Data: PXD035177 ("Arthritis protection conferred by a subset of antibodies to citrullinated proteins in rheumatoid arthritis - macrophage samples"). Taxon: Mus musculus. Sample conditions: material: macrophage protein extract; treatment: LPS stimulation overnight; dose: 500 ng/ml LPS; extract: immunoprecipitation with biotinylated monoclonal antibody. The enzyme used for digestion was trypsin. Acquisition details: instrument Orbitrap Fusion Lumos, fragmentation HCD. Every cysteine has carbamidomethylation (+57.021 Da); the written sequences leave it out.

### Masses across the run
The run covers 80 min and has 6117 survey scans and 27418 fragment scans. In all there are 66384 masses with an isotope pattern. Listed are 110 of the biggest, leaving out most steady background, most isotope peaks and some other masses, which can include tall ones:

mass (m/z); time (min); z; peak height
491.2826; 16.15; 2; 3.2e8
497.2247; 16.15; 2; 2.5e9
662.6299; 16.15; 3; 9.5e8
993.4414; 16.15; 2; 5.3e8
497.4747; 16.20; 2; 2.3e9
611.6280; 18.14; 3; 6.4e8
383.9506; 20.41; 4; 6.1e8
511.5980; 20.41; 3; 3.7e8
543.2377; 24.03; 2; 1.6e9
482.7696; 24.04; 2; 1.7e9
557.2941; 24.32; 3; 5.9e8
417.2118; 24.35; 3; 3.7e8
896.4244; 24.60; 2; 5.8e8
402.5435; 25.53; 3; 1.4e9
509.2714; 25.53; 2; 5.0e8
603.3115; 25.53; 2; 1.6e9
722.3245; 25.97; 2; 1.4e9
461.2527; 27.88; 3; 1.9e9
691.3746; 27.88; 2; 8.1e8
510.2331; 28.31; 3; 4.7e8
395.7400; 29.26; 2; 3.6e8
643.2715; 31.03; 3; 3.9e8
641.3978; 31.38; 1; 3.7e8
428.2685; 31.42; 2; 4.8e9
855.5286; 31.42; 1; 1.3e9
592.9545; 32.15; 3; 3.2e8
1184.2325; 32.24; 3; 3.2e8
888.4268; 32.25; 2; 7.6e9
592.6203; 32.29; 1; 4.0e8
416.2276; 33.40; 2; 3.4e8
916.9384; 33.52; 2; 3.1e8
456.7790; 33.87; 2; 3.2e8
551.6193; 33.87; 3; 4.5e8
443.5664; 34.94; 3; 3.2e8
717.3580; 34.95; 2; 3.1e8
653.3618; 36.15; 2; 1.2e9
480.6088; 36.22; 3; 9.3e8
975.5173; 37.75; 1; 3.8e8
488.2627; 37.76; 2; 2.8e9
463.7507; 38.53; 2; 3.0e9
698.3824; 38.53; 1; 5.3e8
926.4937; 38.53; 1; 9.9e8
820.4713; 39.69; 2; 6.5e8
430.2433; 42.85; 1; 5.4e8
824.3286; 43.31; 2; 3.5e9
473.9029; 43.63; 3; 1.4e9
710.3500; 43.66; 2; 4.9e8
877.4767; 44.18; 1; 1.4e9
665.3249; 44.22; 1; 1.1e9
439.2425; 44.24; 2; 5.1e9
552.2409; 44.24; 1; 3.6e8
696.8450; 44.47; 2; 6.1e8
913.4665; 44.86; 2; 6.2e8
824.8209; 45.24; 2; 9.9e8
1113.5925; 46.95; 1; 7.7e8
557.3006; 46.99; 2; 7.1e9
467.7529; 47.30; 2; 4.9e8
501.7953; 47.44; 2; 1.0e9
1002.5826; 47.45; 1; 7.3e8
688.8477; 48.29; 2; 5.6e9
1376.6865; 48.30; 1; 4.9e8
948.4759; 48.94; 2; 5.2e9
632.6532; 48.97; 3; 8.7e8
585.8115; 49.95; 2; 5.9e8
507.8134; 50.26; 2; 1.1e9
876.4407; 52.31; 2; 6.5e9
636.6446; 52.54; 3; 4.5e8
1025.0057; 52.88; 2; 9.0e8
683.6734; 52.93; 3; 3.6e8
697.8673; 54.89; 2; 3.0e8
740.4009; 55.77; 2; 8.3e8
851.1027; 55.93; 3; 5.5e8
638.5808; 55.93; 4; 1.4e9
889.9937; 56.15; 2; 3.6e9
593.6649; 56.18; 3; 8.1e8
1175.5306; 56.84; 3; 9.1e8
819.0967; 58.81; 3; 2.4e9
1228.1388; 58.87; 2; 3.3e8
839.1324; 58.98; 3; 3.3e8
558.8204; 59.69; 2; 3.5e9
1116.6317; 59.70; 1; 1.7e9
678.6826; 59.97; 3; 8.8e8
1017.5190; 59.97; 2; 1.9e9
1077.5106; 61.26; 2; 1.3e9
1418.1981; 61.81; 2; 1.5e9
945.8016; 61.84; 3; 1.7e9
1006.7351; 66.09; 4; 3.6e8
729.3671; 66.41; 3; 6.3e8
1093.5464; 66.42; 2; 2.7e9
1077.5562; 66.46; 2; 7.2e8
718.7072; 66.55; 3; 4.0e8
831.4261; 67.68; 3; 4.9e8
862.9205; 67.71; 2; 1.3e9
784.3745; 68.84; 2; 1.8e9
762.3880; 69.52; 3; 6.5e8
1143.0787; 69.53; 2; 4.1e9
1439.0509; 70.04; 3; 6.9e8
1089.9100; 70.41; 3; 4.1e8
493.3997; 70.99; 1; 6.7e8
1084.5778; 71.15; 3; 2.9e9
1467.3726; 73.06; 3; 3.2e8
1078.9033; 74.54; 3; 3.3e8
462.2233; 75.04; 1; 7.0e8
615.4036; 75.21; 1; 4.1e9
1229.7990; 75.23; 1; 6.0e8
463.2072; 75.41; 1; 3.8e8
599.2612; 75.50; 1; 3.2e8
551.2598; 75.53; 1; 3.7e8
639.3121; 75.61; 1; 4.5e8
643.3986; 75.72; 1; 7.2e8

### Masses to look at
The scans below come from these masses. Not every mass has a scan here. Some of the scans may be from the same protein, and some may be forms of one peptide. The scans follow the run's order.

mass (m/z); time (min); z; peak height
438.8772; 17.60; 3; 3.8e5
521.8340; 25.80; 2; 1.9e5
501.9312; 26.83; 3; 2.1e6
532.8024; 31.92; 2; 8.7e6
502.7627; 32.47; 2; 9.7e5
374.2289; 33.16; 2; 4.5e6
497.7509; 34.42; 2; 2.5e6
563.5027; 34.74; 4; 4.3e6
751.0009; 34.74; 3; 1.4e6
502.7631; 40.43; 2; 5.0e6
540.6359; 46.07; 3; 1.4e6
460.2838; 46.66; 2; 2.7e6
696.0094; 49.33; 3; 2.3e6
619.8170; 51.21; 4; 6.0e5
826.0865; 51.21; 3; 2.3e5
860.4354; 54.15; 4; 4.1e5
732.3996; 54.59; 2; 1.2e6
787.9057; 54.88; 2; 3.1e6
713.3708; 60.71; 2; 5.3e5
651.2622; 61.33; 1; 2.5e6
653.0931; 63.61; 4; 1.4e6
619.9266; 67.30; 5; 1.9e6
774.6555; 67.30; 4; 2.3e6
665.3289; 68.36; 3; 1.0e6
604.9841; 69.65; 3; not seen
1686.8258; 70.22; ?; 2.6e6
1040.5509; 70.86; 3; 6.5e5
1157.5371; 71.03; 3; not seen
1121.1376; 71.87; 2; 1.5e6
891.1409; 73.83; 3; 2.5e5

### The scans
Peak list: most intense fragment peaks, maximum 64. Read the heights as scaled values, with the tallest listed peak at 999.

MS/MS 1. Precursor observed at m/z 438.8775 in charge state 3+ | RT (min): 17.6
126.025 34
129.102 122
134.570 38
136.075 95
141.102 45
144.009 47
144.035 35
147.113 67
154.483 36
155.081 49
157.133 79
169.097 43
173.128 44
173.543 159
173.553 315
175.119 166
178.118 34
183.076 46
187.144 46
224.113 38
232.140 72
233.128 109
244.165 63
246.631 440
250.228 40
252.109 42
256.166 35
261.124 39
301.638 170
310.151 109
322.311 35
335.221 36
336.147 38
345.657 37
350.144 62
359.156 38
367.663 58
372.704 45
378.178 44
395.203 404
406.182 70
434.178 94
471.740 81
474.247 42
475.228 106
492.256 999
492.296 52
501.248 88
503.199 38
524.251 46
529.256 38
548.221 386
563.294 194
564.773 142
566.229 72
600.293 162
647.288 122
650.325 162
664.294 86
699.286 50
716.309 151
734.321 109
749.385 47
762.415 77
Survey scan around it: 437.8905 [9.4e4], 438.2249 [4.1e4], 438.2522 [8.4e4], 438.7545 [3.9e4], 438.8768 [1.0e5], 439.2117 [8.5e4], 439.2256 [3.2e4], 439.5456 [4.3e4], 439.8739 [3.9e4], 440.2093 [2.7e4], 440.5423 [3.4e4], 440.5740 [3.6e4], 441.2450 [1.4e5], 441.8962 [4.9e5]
Annotated peaks: y4+ (492.256) | y4++ (246.631) | y3+ (395.203) | b5-H2O+ (548.221) | y5+ (563.294) | y1+ (175.119) | y6+ (650.325) | b6-H2O+ (647.288) | internal-PY-CO (233.128) | b7-H2O+ (734.321) | y4-NH3+ (475.228) | immonium Y (136.075) | b4-H2O+ (434.178) | y2+ (232.140) | b5+ (566.229) | b7-H2O++ (367.663) | y7+ (749.385) | b2-H2O+ (183.076) | internal-AP-CO (141.102) | y3-NH3+ (378.178) | internal-AP (169.097) | internal-NH (252.109) | y4-H2O+ (474.247) | internal-PY (261.124) | internal-NH-CO (224.113)
Likeliest peptide: EANHNVSAPYGR (99%)

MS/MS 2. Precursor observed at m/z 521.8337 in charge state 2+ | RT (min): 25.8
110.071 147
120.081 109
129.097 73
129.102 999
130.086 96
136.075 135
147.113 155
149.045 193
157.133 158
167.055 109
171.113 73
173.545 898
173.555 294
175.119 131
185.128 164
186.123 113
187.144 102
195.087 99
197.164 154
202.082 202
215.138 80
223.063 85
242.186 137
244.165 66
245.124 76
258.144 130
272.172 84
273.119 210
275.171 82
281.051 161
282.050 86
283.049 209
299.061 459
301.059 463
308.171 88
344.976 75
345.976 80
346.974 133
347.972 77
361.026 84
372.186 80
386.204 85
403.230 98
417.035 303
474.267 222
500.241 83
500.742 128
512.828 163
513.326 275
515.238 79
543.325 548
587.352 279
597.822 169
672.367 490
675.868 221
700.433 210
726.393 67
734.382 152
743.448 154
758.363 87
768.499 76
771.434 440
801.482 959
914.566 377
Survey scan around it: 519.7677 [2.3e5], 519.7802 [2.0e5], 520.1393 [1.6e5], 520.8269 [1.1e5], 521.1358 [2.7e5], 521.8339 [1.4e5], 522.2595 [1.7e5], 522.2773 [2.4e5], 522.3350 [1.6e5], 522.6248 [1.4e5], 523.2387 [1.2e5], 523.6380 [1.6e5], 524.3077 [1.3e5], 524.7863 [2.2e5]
Annotated peaks: y1-H2O+ (129.102) | y7+ (801.482) | y8+ (914.566) | y5+ (587.352) | parent-NH3++ (513.326) | y4+ (474.267) | y6+ (700.433) | parent-H2O++ (512.828) | y1+ (147.113) | b2+ (242.186) | y2-NH3+ (258.144) | y3+ (403.230) | y1-NH3+ (130.086) | y3-NH3+ (386.204) | y2+ (275.171) | b7+ (768.499)
Likeliest peptide: KLTLLAQQK (99%)

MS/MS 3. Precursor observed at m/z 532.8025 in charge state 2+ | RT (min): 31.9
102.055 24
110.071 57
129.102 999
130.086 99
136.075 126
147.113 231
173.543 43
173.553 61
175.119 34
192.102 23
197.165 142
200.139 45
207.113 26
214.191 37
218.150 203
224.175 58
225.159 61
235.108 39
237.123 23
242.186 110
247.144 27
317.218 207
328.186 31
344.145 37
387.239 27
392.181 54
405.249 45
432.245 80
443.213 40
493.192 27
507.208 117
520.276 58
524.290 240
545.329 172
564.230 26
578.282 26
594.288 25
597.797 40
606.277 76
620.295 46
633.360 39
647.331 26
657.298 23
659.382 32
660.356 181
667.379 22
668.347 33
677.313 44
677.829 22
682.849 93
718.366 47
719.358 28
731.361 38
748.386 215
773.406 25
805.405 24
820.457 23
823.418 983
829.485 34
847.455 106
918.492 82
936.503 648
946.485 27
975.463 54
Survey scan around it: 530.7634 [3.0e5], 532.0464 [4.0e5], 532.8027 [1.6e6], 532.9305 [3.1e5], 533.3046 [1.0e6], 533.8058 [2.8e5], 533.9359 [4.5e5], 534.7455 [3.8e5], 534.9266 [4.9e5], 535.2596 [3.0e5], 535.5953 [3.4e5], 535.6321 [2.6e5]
Annotated peaks: y1-H2O+ (129.102) | y7+ (823.418) | y8+ (936.503) | parent-NH3++ (524.290) | y1+ (147.113) | b6+ (748.386) | y3+ (317.218) | y2+ (218.150) | y6+ (660.356) | y5+ (545.329) | immonium Y (136.075) | internal-YDID (507.208) | b2+ (242.186) | b7+ (847.455) | y1-NH3+ (130.086) | b8+ (918.492) | y4+ (432.245) | b2-NH3+ (225.159) | b4+ (520.276) | b2-H2O+ (224.175) | internal-LYD (392.181) | b3+ (405.249) | y2-H2O+ (200.139) | internal-DIDV (443.213) | b5+ (633.360) | b6-NH3+ (731.361) | a2+ (214.191) | internal-DID (344.145) | internal-IDV (328.186) | b3-H2O+ (387.239) | y7-H2O+ (805.405)
Likeliest peptide: KLYDIDVAK (99%)

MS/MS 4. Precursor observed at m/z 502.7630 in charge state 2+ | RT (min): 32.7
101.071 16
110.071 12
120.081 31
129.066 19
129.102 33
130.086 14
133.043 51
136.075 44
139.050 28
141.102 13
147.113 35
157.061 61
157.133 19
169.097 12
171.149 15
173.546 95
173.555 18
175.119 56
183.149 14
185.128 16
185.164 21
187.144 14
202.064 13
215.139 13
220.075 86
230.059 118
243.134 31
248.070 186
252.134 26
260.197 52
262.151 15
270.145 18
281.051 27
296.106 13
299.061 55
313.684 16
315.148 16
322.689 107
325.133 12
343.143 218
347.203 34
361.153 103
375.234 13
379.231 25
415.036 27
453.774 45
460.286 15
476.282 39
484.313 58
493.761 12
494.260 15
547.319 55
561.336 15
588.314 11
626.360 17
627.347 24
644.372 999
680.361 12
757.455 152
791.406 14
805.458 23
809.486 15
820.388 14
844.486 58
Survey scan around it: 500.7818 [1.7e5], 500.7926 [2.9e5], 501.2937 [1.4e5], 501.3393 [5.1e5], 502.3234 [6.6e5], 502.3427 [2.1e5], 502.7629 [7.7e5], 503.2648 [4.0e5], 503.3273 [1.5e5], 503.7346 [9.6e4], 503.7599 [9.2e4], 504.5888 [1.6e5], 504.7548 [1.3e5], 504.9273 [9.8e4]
Annotated peaks: y5+ (644.372) | b3-H2O+ (343.143) | b2+ (248.070) | y6+ (757.455) | b2-H2O+ (230.059) | y5++ (322.689) | b3+ (361.153) | a2+ (220.075) | y7+ (844.486) | y1+ (175.119) | a1+ (133.043) | internal-LE (243.134) | y6++ (379.231) | y5-NH3+ (627.347) | y5-H2O+ (626.360) | y5-H2O++ (313.684) | immonium Q (101.071) | internal-LE-CO (215.139) | parent-H2O++ (493.761)
Likeliest peptide: CSLEQVIR (98%)

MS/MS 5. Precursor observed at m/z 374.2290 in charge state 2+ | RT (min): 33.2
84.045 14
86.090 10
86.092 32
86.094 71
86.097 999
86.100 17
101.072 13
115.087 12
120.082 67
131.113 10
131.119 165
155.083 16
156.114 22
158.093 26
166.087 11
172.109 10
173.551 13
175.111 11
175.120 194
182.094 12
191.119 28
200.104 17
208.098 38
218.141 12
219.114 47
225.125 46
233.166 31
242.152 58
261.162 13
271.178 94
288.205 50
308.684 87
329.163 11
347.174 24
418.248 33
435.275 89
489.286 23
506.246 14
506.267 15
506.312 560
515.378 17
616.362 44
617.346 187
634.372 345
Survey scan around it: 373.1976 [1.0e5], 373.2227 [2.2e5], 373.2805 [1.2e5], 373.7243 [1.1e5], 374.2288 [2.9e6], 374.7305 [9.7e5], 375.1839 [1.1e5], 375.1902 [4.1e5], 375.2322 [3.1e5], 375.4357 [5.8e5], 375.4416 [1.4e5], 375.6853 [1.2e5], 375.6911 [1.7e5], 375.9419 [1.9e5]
Annotated peaks: immonium L/I (86.097) | y4+ (506.312) | y1+ (175.120) | y3+ (435.275) | immonium F (120.082) | b3+ (242.152) | y3-NH3+ (418.248) | internal-LF-CO (233.166) | y1-NH3+ (158.093) | y4-NH3+ (489.286) | internal-LF (261.162)
Likeliest peptide: ALGALFR (30%); other (70%)

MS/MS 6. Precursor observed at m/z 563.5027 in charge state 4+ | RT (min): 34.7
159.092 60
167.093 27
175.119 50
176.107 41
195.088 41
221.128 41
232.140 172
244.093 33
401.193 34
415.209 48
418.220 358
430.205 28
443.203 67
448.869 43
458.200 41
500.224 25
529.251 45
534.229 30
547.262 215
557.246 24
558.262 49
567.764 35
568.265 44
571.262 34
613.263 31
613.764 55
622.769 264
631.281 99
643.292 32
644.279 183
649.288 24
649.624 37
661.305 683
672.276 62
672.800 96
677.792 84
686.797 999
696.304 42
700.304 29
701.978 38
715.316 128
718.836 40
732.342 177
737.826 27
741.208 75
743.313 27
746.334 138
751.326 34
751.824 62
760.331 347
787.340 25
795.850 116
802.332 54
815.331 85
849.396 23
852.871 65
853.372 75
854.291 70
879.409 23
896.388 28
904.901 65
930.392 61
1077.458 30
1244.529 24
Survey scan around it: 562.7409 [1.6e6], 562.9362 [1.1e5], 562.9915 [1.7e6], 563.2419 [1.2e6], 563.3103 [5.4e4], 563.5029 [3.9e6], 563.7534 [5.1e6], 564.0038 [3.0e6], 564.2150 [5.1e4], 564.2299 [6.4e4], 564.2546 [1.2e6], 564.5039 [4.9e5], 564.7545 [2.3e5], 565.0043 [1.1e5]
Annotated peaks: b13++ (686.797) | y5+ (661.305) | y3+ (418.220) | b14++ (760.331) | b12++ (622.769) | y4+ (547.262) | y5-NH3+ (644.279) | y6+ (732.342) | y2+ (232.140) | y6-NH3+ (715.316) | b15++ (795.850) | b8+ (815.331) | b13-H2O++ (677.792) | b16++ 13C (853.372) | b4+ (443.203) | b16++ (852.871) | y16++ (904.901) | b14-NH3++ (751.824) | immonium W (159.092) | b12-H2O++ (613.764) | y1+ (175.119) | a4+ (415.209) | y4-H2O+ (529.251) | b13+++ (458.200) | internal-GH (195.088) | a2+ (221.128) | y12++ (718.836) | y19+++ (701.978) | y17+++ 13C (649.624) | y3-NH3+ (401.193) | b6+ (571.262) | b14-H2O++ (751.326) | internal-DQ (244.093) | y5-H2O+ (643.292) | b7+ (700.304) | internal-DSRA (430.205) | y16-NH3++ (896.388) | internal-GH-CO (167.093) | b15-NH3++ (787.340) | b5+ (500.224) | b12+ (1244.529) | y17+++ (649.288) | y7+ (879.409)
Likeliest peptide: FTGHGAEDSRADQFANEWGR (99%)

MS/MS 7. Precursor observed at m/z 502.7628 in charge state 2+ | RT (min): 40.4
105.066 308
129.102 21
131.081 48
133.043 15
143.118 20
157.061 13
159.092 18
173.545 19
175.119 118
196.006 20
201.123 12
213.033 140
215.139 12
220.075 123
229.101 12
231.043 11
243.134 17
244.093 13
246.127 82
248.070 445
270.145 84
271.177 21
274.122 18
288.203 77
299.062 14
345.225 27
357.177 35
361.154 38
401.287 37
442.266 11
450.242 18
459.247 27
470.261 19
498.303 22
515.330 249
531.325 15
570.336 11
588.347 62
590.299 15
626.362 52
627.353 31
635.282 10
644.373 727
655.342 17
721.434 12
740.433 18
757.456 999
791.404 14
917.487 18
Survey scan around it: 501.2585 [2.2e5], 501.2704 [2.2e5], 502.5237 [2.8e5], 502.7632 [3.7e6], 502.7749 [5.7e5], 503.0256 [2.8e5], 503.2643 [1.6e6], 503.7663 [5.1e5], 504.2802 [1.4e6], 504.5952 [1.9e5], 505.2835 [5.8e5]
The same precursor as scan 4, but 8 min later. Shared peaks include that scan's b2+, b3+, y1+, y5+ and y6+.
Annotated peaks: y6+ (757.456) | y5+ (644.373) | b2+ (248.070) | y4+ (515.330) | a2+ (220.075) | y1+ (175.119) | y2+ (288.203) | y5-H2O+ (626.362) | b3+ (361.154) | internal-EQV (357.177) | y4-NH3+ (498.303) | y2-NH3+ (271.177) | internal-LEQV (470.261) | y6-NH3+ (740.433) | internal-LE (243.134) | a1+ (133.043) | internal-SL (201.123) | internal-LE-CO (215.139)
Likeliest peptide: CSLEQVIR (60%); SCLEQVIR (35%)
These differ by one swap of neighbours.

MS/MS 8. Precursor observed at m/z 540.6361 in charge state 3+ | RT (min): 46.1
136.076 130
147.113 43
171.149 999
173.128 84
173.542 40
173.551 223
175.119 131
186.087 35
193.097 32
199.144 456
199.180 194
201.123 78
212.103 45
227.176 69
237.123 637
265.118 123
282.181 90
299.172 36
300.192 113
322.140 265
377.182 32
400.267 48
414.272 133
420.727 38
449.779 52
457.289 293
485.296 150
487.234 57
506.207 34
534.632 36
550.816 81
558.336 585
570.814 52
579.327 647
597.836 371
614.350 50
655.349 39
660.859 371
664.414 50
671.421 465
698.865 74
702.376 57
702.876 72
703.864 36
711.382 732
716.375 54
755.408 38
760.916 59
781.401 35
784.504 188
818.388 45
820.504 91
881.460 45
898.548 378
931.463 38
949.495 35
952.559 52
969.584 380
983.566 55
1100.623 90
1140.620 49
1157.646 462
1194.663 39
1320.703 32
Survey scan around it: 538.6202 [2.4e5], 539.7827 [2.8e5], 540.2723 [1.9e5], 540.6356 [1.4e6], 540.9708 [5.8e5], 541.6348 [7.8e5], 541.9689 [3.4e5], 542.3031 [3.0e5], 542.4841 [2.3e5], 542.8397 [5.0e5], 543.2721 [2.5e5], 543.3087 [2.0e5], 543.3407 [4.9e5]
Annotated peaks: a2+ (171.149) | y13++ (711.382) | y11++ (579.327) | internal-TY-CO (237.123) | y5+ (558.336) | y6+ (671.421) | y11+ (1157.646) | b2+ (199.144) | y9+ (969.584) | y8+ (898.548) | y12++ (660.859) | y4+ (457.289) | internal-TYG (322.140) | internal-LL-CO (199.180) | y7+ (784.504) | y9++ (485.296) | y1+ (175.119) | immonium Y (136.076) | internal-TY (265.118) | b3+ (300.192) | b3-H2O+ (282.181) | y10+ (1100.623) | internal-VT-CO (173.128) | y10++ (550.816) | internal-VT (201.123) | y13-NH3++ (702.876) | internal-LL (227.176) | y14++ (760.916) | y13-H2O++ (702.376) | y8++ (449.779) | y9-NH3+ (952.559) | y11-NH3++ (570.814) | y11-NH3+ (1140.620) | y3+ (400.267) | b8-H2O+ (818.388) | b9-H2O+ (931.463) | internal-ANL (299.172) | parent-H2O+++ (534.632) | internal-AN (186.087) | y12+ (1320.703)
Likeliest peptide: VVTYGMANLLTGPKR (99%)

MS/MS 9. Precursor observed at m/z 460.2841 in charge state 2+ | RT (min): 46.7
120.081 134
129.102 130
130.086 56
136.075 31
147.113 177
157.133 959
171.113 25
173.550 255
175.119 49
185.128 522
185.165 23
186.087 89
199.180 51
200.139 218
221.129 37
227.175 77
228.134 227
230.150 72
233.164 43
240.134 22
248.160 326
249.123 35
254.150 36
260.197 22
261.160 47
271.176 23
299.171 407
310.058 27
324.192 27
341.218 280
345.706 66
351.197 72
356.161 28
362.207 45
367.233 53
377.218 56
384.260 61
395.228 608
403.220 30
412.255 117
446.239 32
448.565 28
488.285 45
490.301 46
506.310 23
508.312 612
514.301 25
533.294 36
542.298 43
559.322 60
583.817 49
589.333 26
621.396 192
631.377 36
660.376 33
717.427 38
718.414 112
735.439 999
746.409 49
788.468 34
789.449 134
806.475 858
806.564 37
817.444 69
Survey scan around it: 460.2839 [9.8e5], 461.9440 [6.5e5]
Annotated peaks: y6+ (735.439) | a2+ (157.133) | y7+ (806.475) | y4+ (508.312) | y3+ (395.228) | b2+ (185.128) | b3+ (299.171) | y2+ (248.160) | internal-NIL (341.218) | internal-NI (228.134) | internal-NI-CO (200.139) | y5+ (621.396) | y1+ (147.113) | y7-NH3+ (789.449) | immonium F (120.081) | y1-H2O+ (129.102) | b4+ (412.255) | y6-NH3+ (718.414) | internal-AN (186.087) | internal-IL (227.175) | y2-H2O+ (230.150) | a4+ (384.260) | y3-H2O+ (377.218) | y1-NH3+ (130.086) | internal-IL-CO (199.180) | internal-LF (261.160) | y4-H2O+ (490.301) | internal-LFT (362.207) | internal-NILF (488.285) | internal-LF-CO (233.164) | y6-H2O+ (717.427) | internal-FT-CO (221.129) | internal-FT (249.123) | y7-H2O+ (788.468) | a3+ (271.176)
Likeliest peptide: LANILFTK (99%)

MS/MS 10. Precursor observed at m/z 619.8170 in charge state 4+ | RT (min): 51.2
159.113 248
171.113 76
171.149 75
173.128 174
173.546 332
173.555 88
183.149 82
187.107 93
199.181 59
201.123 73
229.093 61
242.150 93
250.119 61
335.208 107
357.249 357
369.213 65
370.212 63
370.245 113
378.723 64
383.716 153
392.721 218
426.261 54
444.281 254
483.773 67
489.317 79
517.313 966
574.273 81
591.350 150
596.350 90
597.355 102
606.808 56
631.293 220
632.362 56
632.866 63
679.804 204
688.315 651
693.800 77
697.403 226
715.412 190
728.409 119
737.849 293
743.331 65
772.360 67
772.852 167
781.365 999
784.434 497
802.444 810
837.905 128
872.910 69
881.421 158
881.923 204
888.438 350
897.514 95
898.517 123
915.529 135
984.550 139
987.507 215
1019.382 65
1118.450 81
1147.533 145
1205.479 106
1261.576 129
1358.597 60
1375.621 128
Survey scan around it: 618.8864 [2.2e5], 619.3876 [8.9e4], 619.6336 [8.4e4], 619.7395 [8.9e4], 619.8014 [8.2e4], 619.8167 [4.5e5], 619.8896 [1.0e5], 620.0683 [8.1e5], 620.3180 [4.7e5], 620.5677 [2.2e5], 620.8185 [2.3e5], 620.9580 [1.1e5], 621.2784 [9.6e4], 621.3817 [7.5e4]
Annotated peaks: y13++ (781.365) | b5+ (517.313) | b8+ (802.444) | y11++ (688.315) | b8-H2O+ (784.434) | y3+ (357.249) | y7+ (888.438) | y12++ (737.849) | y4+ (444.281) | internal-SV-CO (159.113) | b7-H2O+ (697.403) | y10++ (631.293) | b8-H2O++ (392.721) | y8+ (987.507) | y15++ 13C (881.923) | y11-NH3++ (679.804) | b7+ (715.412) | internal-SI-CO (173.128) | y13-NH3++ (772.852) | y15++ (881.421) | y5+ (591.350) | y9+ (1147.533) | b10-H2O+ (984.550) | b9+ (915.529) | y10+ (1261.576) | y11+ (1375.621) | y14++ (837.905) | y6+ (728.409) | b4+ (370.245) | b9-H2O+ (897.514) | internal-SV (187.107) | internal-GIA (242.150) | b6-H2O+ (596.350) | y9++ (574.273) | a5+ (489.317) | internal-GI (171.113) | internal-SI (201.123) | y15-NH3++ (872.910) | y13-H2O++ (772.360) | internal-NN (229.093) | y11-NH3+ (1358.597)
Likeliest peptide: KGIAFPTSISVNNCVCHFSPLK (99%)

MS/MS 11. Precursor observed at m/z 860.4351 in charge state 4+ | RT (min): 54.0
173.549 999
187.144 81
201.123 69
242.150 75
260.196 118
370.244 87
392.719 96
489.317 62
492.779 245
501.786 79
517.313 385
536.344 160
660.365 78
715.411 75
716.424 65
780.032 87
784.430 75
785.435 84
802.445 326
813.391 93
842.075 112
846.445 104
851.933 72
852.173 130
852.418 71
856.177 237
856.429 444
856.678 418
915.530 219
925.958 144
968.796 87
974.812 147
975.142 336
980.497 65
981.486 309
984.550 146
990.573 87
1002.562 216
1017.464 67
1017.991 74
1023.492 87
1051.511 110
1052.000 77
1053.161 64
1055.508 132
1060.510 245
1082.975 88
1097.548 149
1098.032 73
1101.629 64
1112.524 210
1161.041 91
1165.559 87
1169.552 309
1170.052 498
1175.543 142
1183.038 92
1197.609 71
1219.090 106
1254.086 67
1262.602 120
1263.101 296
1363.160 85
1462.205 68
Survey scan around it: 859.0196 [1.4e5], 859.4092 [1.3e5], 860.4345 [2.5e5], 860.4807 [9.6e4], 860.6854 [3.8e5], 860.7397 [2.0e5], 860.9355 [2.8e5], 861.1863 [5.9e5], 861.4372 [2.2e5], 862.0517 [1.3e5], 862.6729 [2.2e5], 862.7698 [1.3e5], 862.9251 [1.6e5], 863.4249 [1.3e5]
Compared with scan 10, the neutral mass is about 962.47 Da heavier. Shared peaks include that scan's b4+, b5+, b7+, b8+ and b9+. Moved by the same mass, divided by the ion's charge: scan 10's y9++ to 1055.508 (y17++ here), y10++ to 1112.524 (y18++ here), y11++ to 1169.552 (y19++ here), y12++ to 1219.090 (y20++ here), y13++ to 1262.602 (y21++ here).
Annotated peaks: y19++ 13C (1170.052) | parent-NH3++++ 13C (856.429) | parent-NH3++++ 13C2 (856.678) | b5+ (517.313) | y25+++ 13C (975.142) | b8+ (802.445) | y8+ (981.486) | y19++ (1169.552) | y21++ 13C (1263.101) | b10-H2O++ (492.779) | b19++ (1060.510) | parent-NH3++++ (856.177) | b9+ (915.530) | b10+ (1002.562) | y18++ (1112.524) | y4+ (536.344) | y25+++ (974.812) | b10-H2O+ (984.550) | y15++ (925.958) | y17++ (1055.508) | y21++ (1262.602) | y2+ (260.196) | y21+++ (842.075) | b19-H2O++ (1051.511) | y20++ (1219.090) | b8-H2O++ (392.719) | y19-NH3++ (1161.041) | b4+ (370.244) | b21++ (1165.559) | y19+++ (780.032) | y3++ (187.144) | b10++ (501.786) | y11++ (660.365) | b19-NH3++ (1052.000) | internal-GIA (242.150) | b7+ (715.411) | b8-H2O+ (784.430) | internal-SI (201.123) | y21-NH3++ (1254.086) | b11+ (1101.629) | a5+ (489.317)
Likeliest peptide: KGIAFPTSISVNNCVCHFSPLKSDQDYILK (99%)

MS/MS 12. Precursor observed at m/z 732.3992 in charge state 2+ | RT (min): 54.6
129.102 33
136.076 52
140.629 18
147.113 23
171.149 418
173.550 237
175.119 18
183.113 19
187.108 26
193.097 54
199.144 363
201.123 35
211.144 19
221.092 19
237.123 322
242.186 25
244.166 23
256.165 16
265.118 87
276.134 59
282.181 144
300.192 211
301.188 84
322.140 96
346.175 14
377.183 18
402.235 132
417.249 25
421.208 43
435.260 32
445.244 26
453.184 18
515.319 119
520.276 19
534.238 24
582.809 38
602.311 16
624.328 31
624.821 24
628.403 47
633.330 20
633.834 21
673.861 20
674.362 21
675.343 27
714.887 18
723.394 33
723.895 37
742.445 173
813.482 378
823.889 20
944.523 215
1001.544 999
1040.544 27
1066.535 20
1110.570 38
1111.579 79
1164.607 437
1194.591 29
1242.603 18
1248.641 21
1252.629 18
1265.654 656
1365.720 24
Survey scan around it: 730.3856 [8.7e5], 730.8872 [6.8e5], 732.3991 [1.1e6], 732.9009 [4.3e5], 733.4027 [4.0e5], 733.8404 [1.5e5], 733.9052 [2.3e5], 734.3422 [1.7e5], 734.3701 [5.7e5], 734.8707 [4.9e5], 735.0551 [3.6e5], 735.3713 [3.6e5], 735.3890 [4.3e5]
Relative to scan 8, the neutral mass is about 156.10 Da lighter. Recurring here: scan 8's b2+ and b3+. Shifted by that mass: scan 8's y3+ to 244.166 (y2+ here), y4+ to 301.188 (y3+ here), y5+ to 402.235 (y4+ here), y6+ to 515.319 (y5+ here), y7+ to 628.403 (y6+ here).
Annotated peaks: y10+ (1001.544) | y12+ (1265.654) | y11+ (1164.607) | a2+ (171.149) | y8+ (813.482) | b2+ (199.144) | internal-TY-CO (237.123) | y9+ (944.523) | b3+ (300.192) | y7+ (742.445) | b3-H2O+ (282.181) | y4+ (402.235) | y5+ (515.319) | internal-TYG (322.140) | internal-TY (265.118) | y3+ (301.188) | internal-YG-CO (193.097) | immonium Y (136.076) | y6+ (628.403) | internal-VTYG (421.208) | y11++ (582.809) | parent-H2O++ 13C (723.895) | internal-VT (201.123) | y1-H2O+ (129.102) | parent-H2O++ (723.394) | y12-H2O++ (624.328) | b4-H2O+ (445.244) | y12-NH3++ (624.821) | y2+ (244.166) | y1+ (147.113) | y13-H2O++ 13C (674.362) | y12++ 13C (633.834) | y13-H2O++ (673.861) | y12++ (633.330) | internal-YG (221.092) | internal-VT-H2O (183.113) | b5+ (520.276) | internal-TYGM (453.184)
Likeliest peptide: VVTYGMANLLTGPK (99%)

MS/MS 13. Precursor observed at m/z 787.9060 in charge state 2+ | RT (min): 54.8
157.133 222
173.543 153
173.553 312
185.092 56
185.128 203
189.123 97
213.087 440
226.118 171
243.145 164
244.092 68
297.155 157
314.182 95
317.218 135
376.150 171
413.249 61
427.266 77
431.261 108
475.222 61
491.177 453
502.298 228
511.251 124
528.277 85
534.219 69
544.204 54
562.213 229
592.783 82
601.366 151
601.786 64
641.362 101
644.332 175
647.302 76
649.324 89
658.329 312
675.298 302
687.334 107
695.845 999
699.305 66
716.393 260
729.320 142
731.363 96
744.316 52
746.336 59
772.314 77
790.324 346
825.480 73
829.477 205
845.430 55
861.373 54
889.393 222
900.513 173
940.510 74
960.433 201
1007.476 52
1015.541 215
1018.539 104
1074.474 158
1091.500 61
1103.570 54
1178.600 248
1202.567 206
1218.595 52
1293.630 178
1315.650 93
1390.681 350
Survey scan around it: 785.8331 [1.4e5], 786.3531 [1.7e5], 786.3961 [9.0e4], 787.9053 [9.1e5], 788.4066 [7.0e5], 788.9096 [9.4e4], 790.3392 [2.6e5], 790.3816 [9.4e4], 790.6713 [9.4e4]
Annotated peaks: y13++ (695.845) | internal-PDYD (491.177) | internal-PD (213.087) | y13+ (1390.681) | b6+ (675.298) | y7+ (716.393) | y11+ (1178.600) | internal-PDYDA (562.213) | y5+ (502.298) | a2+ (157.133) | y10+ (1015.541) | y8+ (829.477) | b2+ (185.128) | y12+ (1293.630) | y9+ (900.513) | internal-PDY (376.150) | internal-NK (243.145) | y6+ (601.366) | y3+ (317.218) | y4+ (431.261) | y13-NH3++ (687.334) | y2+ (189.123) | y14++ (731.363) | internal-ANK (314.182) | internal-ANKI (427.266) | a6+ (647.302) | y4-H2O+ (413.249) | b7+ (746.336) | internal-PD-CO (185.092)
Likeliest peptide: LAPDYDALDVANKIG (99%)

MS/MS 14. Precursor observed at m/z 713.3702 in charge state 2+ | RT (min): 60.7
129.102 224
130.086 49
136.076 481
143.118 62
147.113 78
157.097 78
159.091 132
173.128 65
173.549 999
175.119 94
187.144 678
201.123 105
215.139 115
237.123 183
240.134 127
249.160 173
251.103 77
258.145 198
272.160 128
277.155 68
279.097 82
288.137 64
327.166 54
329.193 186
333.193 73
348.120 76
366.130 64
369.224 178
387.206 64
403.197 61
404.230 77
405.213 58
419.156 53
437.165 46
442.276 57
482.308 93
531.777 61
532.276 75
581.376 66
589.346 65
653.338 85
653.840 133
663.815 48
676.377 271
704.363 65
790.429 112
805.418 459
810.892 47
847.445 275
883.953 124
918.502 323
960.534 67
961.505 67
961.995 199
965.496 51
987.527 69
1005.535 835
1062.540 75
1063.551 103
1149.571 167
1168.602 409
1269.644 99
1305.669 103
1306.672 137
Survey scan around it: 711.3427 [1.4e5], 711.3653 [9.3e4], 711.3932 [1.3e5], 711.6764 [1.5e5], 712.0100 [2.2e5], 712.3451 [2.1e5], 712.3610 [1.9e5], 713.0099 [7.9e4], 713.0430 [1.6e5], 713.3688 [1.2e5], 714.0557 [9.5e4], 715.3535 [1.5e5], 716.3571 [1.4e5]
Annotated peaks: y9+ (1005.535) | immonium Y (136.076) | y7+ (805.418) | y10+ (1168.602) | y8+ (918.502) | y6+ (676.377) | a2+ (129.102) | b3+ (258.145) | y3+ (329.193) | b3-H2O+ (240.134) | internal-VT (201.123) | y11+ (1269.644) | y1+ (175.119) | b2+ (157.097) | internal-YS (251.103) | y9-H2O+ (987.527) | internal-VT-CO (173.128) | parent-H2O++ (704.363) | y5+ (589.346) | b4-H2O+ (403.197) | internal-SFLG (405.213) | y4+ (442.276)
Likeliest peptide: GVTYSLESFLGPR (99%)
Further peaks fit a co-eluting peptide: TIGVMVMVHGDNMGLVLPPR [z=3] - b2+ (215.139) | b3+ (272.160) | y3+ (369.224) | y4+ (482.308) | y5+ (581.376) | y12+ (1305.669)

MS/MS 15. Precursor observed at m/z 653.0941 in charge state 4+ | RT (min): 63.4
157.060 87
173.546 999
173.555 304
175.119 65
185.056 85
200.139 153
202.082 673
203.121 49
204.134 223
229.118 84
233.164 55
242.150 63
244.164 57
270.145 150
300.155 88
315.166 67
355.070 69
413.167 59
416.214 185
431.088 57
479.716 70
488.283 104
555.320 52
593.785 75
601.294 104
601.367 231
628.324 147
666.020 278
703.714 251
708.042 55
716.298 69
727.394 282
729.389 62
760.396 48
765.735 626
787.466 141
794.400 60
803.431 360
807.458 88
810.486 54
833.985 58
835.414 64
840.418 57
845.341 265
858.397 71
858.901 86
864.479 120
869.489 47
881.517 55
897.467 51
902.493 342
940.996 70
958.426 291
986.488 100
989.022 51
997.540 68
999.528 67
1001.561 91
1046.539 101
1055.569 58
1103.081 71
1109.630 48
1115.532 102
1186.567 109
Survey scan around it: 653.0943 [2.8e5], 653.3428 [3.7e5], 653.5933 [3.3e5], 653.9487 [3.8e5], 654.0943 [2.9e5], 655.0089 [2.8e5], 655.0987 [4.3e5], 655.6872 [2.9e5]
Annotated peaks: b2+ (202.082) | y21+++ (765.735) | y22+++ (803.431) | b7+ (727.394) | y18+++ (666.020) | y19+++ (703.714) | y2+ (204.134) | y4+ (416.214) | internal-KA (200.139) | y17+++ (628.324) | y11+ (1186.567) | y6+ (601.294) | y10+ (1115.532) | y9+ (986.488) | internal-IDA (300.155) | b2-NH3+ (185.056) | internal-ID (229.118) | y11++ (593.785) | b17++ (940.996) | b3+ (315.166) | internal-QI (242.150) | y7+ (729.389) | b4-NH3+ (413.167) | y8-NH3+ (840.418)
Likeliest peptide: SNIDALLGRLEQIAEEQKANPDGK (99%)
Further peaks fit a co-eluting peptide: GHYTEGAELVDSVLDVVR [z=3] - y1+ (175.119) | y4+ (488.283) | y5+ (601.367) | b7+ (716.298) | y7+ (787.466) | b8+ (845.341) | y8+ (902.493) | b9+ (958.426) | y9+ (1001.561)

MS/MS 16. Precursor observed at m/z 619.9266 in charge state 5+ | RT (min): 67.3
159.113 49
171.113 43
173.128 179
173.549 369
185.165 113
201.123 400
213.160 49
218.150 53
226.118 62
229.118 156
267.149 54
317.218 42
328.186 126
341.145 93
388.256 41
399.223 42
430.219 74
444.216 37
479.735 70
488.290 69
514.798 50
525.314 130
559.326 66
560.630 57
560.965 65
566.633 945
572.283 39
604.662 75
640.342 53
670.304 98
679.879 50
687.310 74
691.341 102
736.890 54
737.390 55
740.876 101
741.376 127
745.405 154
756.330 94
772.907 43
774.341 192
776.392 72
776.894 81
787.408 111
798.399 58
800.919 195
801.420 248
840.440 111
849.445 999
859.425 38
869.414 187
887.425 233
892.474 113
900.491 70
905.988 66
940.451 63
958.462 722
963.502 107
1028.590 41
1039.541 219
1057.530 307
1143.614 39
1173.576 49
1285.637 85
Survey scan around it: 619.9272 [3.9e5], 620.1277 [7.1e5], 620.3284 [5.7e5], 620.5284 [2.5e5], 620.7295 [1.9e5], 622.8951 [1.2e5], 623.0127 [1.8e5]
Annotated peaks: y16++ (849.445) | y16+++ (566.633) | b9+ (958.462) | y2-NH3+ (201.123) | b10+ (1057.530) | y15++ 13C (801.420) | b8+ (887.425) | y15++ (800.919) | b7+ (774.341) | b8-H2O+ (869.414) | internal-ID (229.118) | y5+ (525.314) | internal-VID (328.186) | internal-VI-CO (185.165) | y16-H2O++ (840.440) | y7+ (787.408) | y18++ (963.502) | b7-H2O+ (756.330) | internal-PGAD (341.145) | b12+ (1285.637) | b6+ (687.310) | y8+ (900.491) | b9++ (479.735) | y17++ (905.988) | b9-H2O+ (940.451) | internal-PGA (226.118) | y13++ 13C (737.390) | y13++ (736.890) | y2+ (218.150) | y6+ (640.342) | y9++ (514.798) | y3++ (159.113) | internal-VI (213.160) | internal-AV (171.113) | y3+ (317.218) | internal-AVID (399.223) | y4+ (388.256) | y9+ (1028.590) | y10+ (1143.614) | b5+ (572.283) | a8+ (859.425) | b8++ (444.216)
Likeliest peptide: SVTHFDSLAVIDIPGADTLDKLFDHAVAK (99%)

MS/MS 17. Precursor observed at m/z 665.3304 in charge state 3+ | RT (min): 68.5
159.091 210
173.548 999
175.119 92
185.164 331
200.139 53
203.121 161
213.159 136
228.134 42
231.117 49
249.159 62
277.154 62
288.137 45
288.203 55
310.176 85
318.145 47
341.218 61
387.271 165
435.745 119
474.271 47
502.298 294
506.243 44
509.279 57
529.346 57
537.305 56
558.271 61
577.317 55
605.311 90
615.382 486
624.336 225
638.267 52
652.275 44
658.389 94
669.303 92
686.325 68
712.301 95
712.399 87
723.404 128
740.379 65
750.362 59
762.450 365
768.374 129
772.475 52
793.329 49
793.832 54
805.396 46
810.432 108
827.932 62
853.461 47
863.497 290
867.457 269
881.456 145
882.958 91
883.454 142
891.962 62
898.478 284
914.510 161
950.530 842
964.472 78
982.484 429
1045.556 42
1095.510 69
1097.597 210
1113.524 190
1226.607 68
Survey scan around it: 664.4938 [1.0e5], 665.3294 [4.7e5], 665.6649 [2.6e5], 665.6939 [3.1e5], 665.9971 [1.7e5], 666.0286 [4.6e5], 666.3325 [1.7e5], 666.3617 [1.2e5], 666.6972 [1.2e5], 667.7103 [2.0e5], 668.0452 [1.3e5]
Annotated peaks: y9+ (982.484) | y8+ (867.457) | y5+ (624.336) | y10+ (1113.524) | a2+ (203.121) | b8+ (881.456) | b7+ (768.374) | y6+ (723.404) | y7+ (810.432) | b6+ (605.311) | y2+ (310.176) | y9-H2O+ (964.472) | y10-H2O+ (1095.510) | y11+ (1226.607) | a7+ (740.379) | b7-H2O+ (750.362) | y4+ (537.305) | a6+ (577.317) | b2+ (231.117) | a8+ (853.461) | b3+ (288.137)
Likeliest peptide: VMGFGLYLMDGSVSNIYK (99%)

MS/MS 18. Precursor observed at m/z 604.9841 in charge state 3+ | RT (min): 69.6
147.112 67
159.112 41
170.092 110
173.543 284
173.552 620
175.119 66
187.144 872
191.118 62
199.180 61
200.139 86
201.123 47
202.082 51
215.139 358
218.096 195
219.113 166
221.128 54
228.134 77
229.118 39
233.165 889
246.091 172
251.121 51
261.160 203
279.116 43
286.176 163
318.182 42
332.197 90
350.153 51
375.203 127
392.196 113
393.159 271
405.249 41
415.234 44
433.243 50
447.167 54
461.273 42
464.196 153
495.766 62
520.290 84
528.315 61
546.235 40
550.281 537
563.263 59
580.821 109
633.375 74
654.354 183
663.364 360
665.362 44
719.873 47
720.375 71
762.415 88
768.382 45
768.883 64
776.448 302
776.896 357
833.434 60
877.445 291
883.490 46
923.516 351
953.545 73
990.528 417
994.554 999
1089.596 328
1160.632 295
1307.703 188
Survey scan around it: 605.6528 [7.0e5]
Annotated peaks: a2+ (233.165) | y8+ (990.528) | y13++ (776.896) | y9+ (1089.596) | y10+ (1160.632) | y7+ (877.445) | internal-NMF (393.159) | b2+ (261.160) | y11+ (1307.703) | y11++ (654.354) | internal-NMFA (464.196) | b3+ (375.203) | y3+ (392.196) | y10++ (580.821) | y6+ (762.415) | y4+ (520.290) | y5+ (633.375) | y12++ 13C (720.375) | y1+ (147.112) | y13-NH3++ 13C (768.883) | y8++ (495.766) | y14++ (833.434) | internal-MFA (350.153) | y12++ (719.873) | y13-NH3++ (768.382) | internal-FAV (318.182)
Likeliest peptide: FINMFAVLDELKNMK (99%)
Further peaks fit a co-eluting peptide: TIAFLLPMFR [z=2] - y1+ (175.119) | b2+ (215.139) | b3+ (286.176) | b4+ (433.243) | y4+ (550.281) | y5+ (663.364) | y6+ (776.448) | y7+ (923.516) | y8+ (994.554)

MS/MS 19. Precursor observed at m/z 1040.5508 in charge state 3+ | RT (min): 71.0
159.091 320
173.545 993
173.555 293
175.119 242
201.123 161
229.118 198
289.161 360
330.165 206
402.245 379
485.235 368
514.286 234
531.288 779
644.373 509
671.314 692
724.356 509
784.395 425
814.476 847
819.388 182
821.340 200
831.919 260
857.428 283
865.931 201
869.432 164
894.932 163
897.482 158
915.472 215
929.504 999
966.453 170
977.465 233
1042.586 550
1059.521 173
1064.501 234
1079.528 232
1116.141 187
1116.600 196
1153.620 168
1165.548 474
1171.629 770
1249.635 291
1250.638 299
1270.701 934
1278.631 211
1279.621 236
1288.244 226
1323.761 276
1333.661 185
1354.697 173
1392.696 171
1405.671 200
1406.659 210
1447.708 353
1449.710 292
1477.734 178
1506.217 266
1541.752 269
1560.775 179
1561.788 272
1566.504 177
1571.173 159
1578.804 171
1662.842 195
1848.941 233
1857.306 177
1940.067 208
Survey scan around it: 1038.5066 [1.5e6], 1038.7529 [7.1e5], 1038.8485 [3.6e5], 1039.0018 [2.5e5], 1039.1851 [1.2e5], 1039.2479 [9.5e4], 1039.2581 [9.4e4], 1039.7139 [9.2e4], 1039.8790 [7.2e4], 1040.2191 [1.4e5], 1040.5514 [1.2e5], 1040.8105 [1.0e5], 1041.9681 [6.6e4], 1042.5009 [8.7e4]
Annotated peaks: y8+ (929.504) | y11+ (1270.701) | y7+ (814.476) | y4+ (531.288) | y10+ (1171.629) | y9+ (1042.586) | y5+ (644.373) | b13++ (724.356) | y3+ (402.245) | y2+ (289.161) | b13+ (1447.708) | b14+ 13C (1561.788) | y1+ (175.119) | b5+ (514.286) | b17-H2O++ (915.472) | b3+ (330.165) | b16-H2O++ (865.931) | internal-DL (229.118) | b10+ (1116.600) | b14+ (1560.775) | y10-H2O+ (1153.620) | b2+ (201.123)
Likeliest peptide: SLELAIGRFESEDLTSVVELDGLLEINR at M+2 (99%)

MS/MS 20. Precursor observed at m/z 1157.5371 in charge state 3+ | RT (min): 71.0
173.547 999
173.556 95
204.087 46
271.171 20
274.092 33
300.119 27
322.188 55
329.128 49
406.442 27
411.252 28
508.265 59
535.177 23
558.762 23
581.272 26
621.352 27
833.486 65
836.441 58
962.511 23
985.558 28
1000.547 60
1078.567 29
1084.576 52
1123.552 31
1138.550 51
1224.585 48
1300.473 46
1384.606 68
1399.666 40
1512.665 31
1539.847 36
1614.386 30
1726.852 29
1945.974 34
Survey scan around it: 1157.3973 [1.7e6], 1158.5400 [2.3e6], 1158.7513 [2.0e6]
Annotated peaks: y10+ (1384.606) | y3+ (508.265) | y6+ (836.441) | y2+ (322.188) | b9+ (1138.550) | y9+ (1224.585) | b11+ (1399.666) | y11+ (1512.665) | y4+ (621.352)
Likeliest peptide: ESFFYTHLINFSETLQQCCDLSQLWFR at M+1 (90%)

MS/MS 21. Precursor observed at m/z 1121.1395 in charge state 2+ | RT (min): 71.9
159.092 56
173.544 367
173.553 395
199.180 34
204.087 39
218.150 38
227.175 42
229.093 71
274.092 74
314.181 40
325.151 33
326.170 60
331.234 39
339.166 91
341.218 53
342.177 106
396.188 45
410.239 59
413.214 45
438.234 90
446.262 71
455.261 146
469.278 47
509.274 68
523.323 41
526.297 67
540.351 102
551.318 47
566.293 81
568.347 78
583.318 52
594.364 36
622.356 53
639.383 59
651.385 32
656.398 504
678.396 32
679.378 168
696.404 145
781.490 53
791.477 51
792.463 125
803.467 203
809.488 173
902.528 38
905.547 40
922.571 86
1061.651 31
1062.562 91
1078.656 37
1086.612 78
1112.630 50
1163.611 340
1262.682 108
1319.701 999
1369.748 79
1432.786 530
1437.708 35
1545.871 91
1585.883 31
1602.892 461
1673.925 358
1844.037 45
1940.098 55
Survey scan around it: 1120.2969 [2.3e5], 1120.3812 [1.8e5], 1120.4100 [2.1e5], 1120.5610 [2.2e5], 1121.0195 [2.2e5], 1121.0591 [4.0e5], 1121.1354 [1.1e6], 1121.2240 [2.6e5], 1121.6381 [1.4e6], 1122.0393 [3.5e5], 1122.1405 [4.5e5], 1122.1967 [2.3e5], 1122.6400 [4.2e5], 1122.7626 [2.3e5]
Annotated peaks: y12+ (1319.701) | y13+ (1432.786) | y6+ (656.398) | y15+ (1602.892) | y16+ (1673.925) | y10+ (1163.611) | y7+ (803.467) | b9+ (809.488) | b8-NH3+ (679.378) | b5+ (455.261) | b8+ (696.404) | b9-NH3+ (792.463) | y11+ (1262.682) | internal-INGG (342.177) | a6+ (540.351) | y14+ (1545.871) | y9+ (1062.562) | b5-NH3+ (438.234) | b10+ (922.571) | b6+ (568.347) | internal-NGG (229.093) | y4+ (446.262) | internal-PID (326.170) | b7+ (639.383) | b7-NH3+ (622.356) | b3+ (341.218) | a9+ (781.490) | b9-H2O+ (791.477) | parent-NH3++ (1112.630) | b6-NH3+ (551.318) | y18+ (1844.037) | b2+ (227.175) | b10-NH3+ (905.547) | y3+ (331.234) | y2+ (218.150) | y8+ (902.528) | b12+ (1078.656) | a2+ (199.180) | b8-H2O+ (678.396) | b16+ (1585.883)
Likeliest peptide: LINGGIAGLIGVTCVFPIDLAK (99%)

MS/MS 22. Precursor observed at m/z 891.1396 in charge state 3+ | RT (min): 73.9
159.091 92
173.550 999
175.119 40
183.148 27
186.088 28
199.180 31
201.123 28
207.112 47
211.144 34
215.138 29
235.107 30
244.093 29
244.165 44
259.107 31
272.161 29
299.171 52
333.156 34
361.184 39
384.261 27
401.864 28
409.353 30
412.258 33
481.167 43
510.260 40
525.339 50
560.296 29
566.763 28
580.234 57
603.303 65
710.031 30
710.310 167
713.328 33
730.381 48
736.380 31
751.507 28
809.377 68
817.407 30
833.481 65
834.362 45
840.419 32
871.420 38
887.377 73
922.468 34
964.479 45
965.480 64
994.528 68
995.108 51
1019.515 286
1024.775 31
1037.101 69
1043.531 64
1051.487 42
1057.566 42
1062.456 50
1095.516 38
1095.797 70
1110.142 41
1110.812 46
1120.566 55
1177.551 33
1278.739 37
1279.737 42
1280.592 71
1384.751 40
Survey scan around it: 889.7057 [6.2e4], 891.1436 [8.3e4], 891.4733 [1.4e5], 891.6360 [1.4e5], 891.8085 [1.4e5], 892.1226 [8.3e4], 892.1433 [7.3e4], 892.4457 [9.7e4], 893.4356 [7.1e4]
Annotated peaks: y9+ (1019.515) | y6+ (710.310) | y11+ (1280.592) | y7+ (809.377) | y10+ (1120.566) | b4+ (299.171) | b6+ (525.339) | b14+ 13C (1279.737) | y9++ (510.260) | y1+ (175.119) | y3+ (361.184) | b14+ (1278.739) | y8+ (922.468) | b5+ (412.258) | internal-ADG (244.093) | b8+ (751.507) | b3+ (186.088) | a5+ (384.261)
Likeliest peptide: GAGLLLLLGQVADGLCTPLVGYEADR (99%)

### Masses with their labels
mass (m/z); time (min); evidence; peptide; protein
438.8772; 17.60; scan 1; EANHNVSAPYGR; Cyfip1 (or a close relative)
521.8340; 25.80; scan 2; KLTLLAQQK; Acsl4
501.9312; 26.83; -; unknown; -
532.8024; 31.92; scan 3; KLYDIDVAK; Rpl23a
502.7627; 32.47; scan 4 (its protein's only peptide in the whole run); CSLEQVIR; Ptpn14 (rests on one peptide)
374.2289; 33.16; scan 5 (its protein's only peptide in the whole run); ALGALFR (only a guess); Mei1, if the peptide is right (rests on one peptide)
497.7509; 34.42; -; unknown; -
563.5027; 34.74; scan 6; FTGHGAEDSRADQFANEWGR; Saa3
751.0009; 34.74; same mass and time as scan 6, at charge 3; FTGHGAEDSRADQFANEWGR; Saa3
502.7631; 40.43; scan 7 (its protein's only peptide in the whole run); CSLEQVIR (uncertain); Ptpn14, if the peptide is right (rests on one peptide)
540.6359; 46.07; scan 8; VVTYGMANLLTGPKR; Vat1
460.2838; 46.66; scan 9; LANILFTK; Rdh11
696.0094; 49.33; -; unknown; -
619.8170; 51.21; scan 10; KGIAFPTSISVNNCVCHFSPLK; Pa2g4
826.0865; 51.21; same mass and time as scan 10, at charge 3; KGIAFPTSISVNNCVCHFSPLK; Pa2g4
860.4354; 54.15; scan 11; KGIAFPTSISVNNCVCHFSPLKSDQDYILK; Pa2g4
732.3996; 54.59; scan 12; VVTYGMANLLTGPK; Vat1
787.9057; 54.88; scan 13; LAPDYDALDVANKIG; Rpl23a
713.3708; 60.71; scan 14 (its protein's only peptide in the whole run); GVTYSLESFLGPR; Pisd (rests on one peptide)
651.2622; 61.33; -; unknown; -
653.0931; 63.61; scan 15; SNIDALLGRLEQIAEEQKANPDGK; Raly
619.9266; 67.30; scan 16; SVTHFDSLAVIDIPGADTLDKLFDHAVAK; Acsl4
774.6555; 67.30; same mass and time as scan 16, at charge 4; SVTHFDSLAVIDIPGADTLDKLFDHAVAK; Acsl4
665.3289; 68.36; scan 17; VMGFGLYLMDGSVSNIYK; Cyfip1
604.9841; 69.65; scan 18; FINMFAVLDELKNMK; Cyfip1 (or a close relative)
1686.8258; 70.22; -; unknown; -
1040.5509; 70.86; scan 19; SLELAIGRFESEDLTSVVELDGLLEINR at M+2; Cyfip1
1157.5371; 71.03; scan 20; ESFFYTHLINFSETLQQCCDLSQLWFR at M+1; Cyfip1
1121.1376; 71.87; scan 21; LINGGIAGLIGVTCVFPIDLAK; Slc25a22
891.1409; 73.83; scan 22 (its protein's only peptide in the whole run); GAGLLLLLGQVADGLCTPLVGYEADR; Mfsd12 (rests on one peptide)

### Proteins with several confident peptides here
- Scans 1, 17, 18, 19 and 20: 5 peptides of Cytoplasmic FMR1-interacting protein 1 (Cyfip1, Q7TMB8). These scans cover residues 164-178, 266-283, 598-624, 779-806 and 827-838 of its 1253 residues. 2 of the peptides could also come from a close relative.
- Scans 2 and 16: 2 peptides of Long-chain-fatty-acid--CoA ligase 4 (Acsl4, Q9QUJ7). These scans cover residues 61-89 and 622-630 of its 711 residues.
- Scans 3 and 13: 2 peptides of Large ribosomal subunit protein uL23 (Rpl23a, P62751). These scans cover residues 115-123 and 140-154 of its 156 residues.
- Scans 8 and 12: 2 peptides of Synaptic vesicle membrane protein VAT-1 homolog (Vat1, Q62465). These scans cover residues 295-309 of its 406 residues.
- Scans 10 and 11: 2 peptides of Proliferation-associated protein 2G4 (Pa2g4, P50580). These scans cover residues 72-101 of its 394 residues.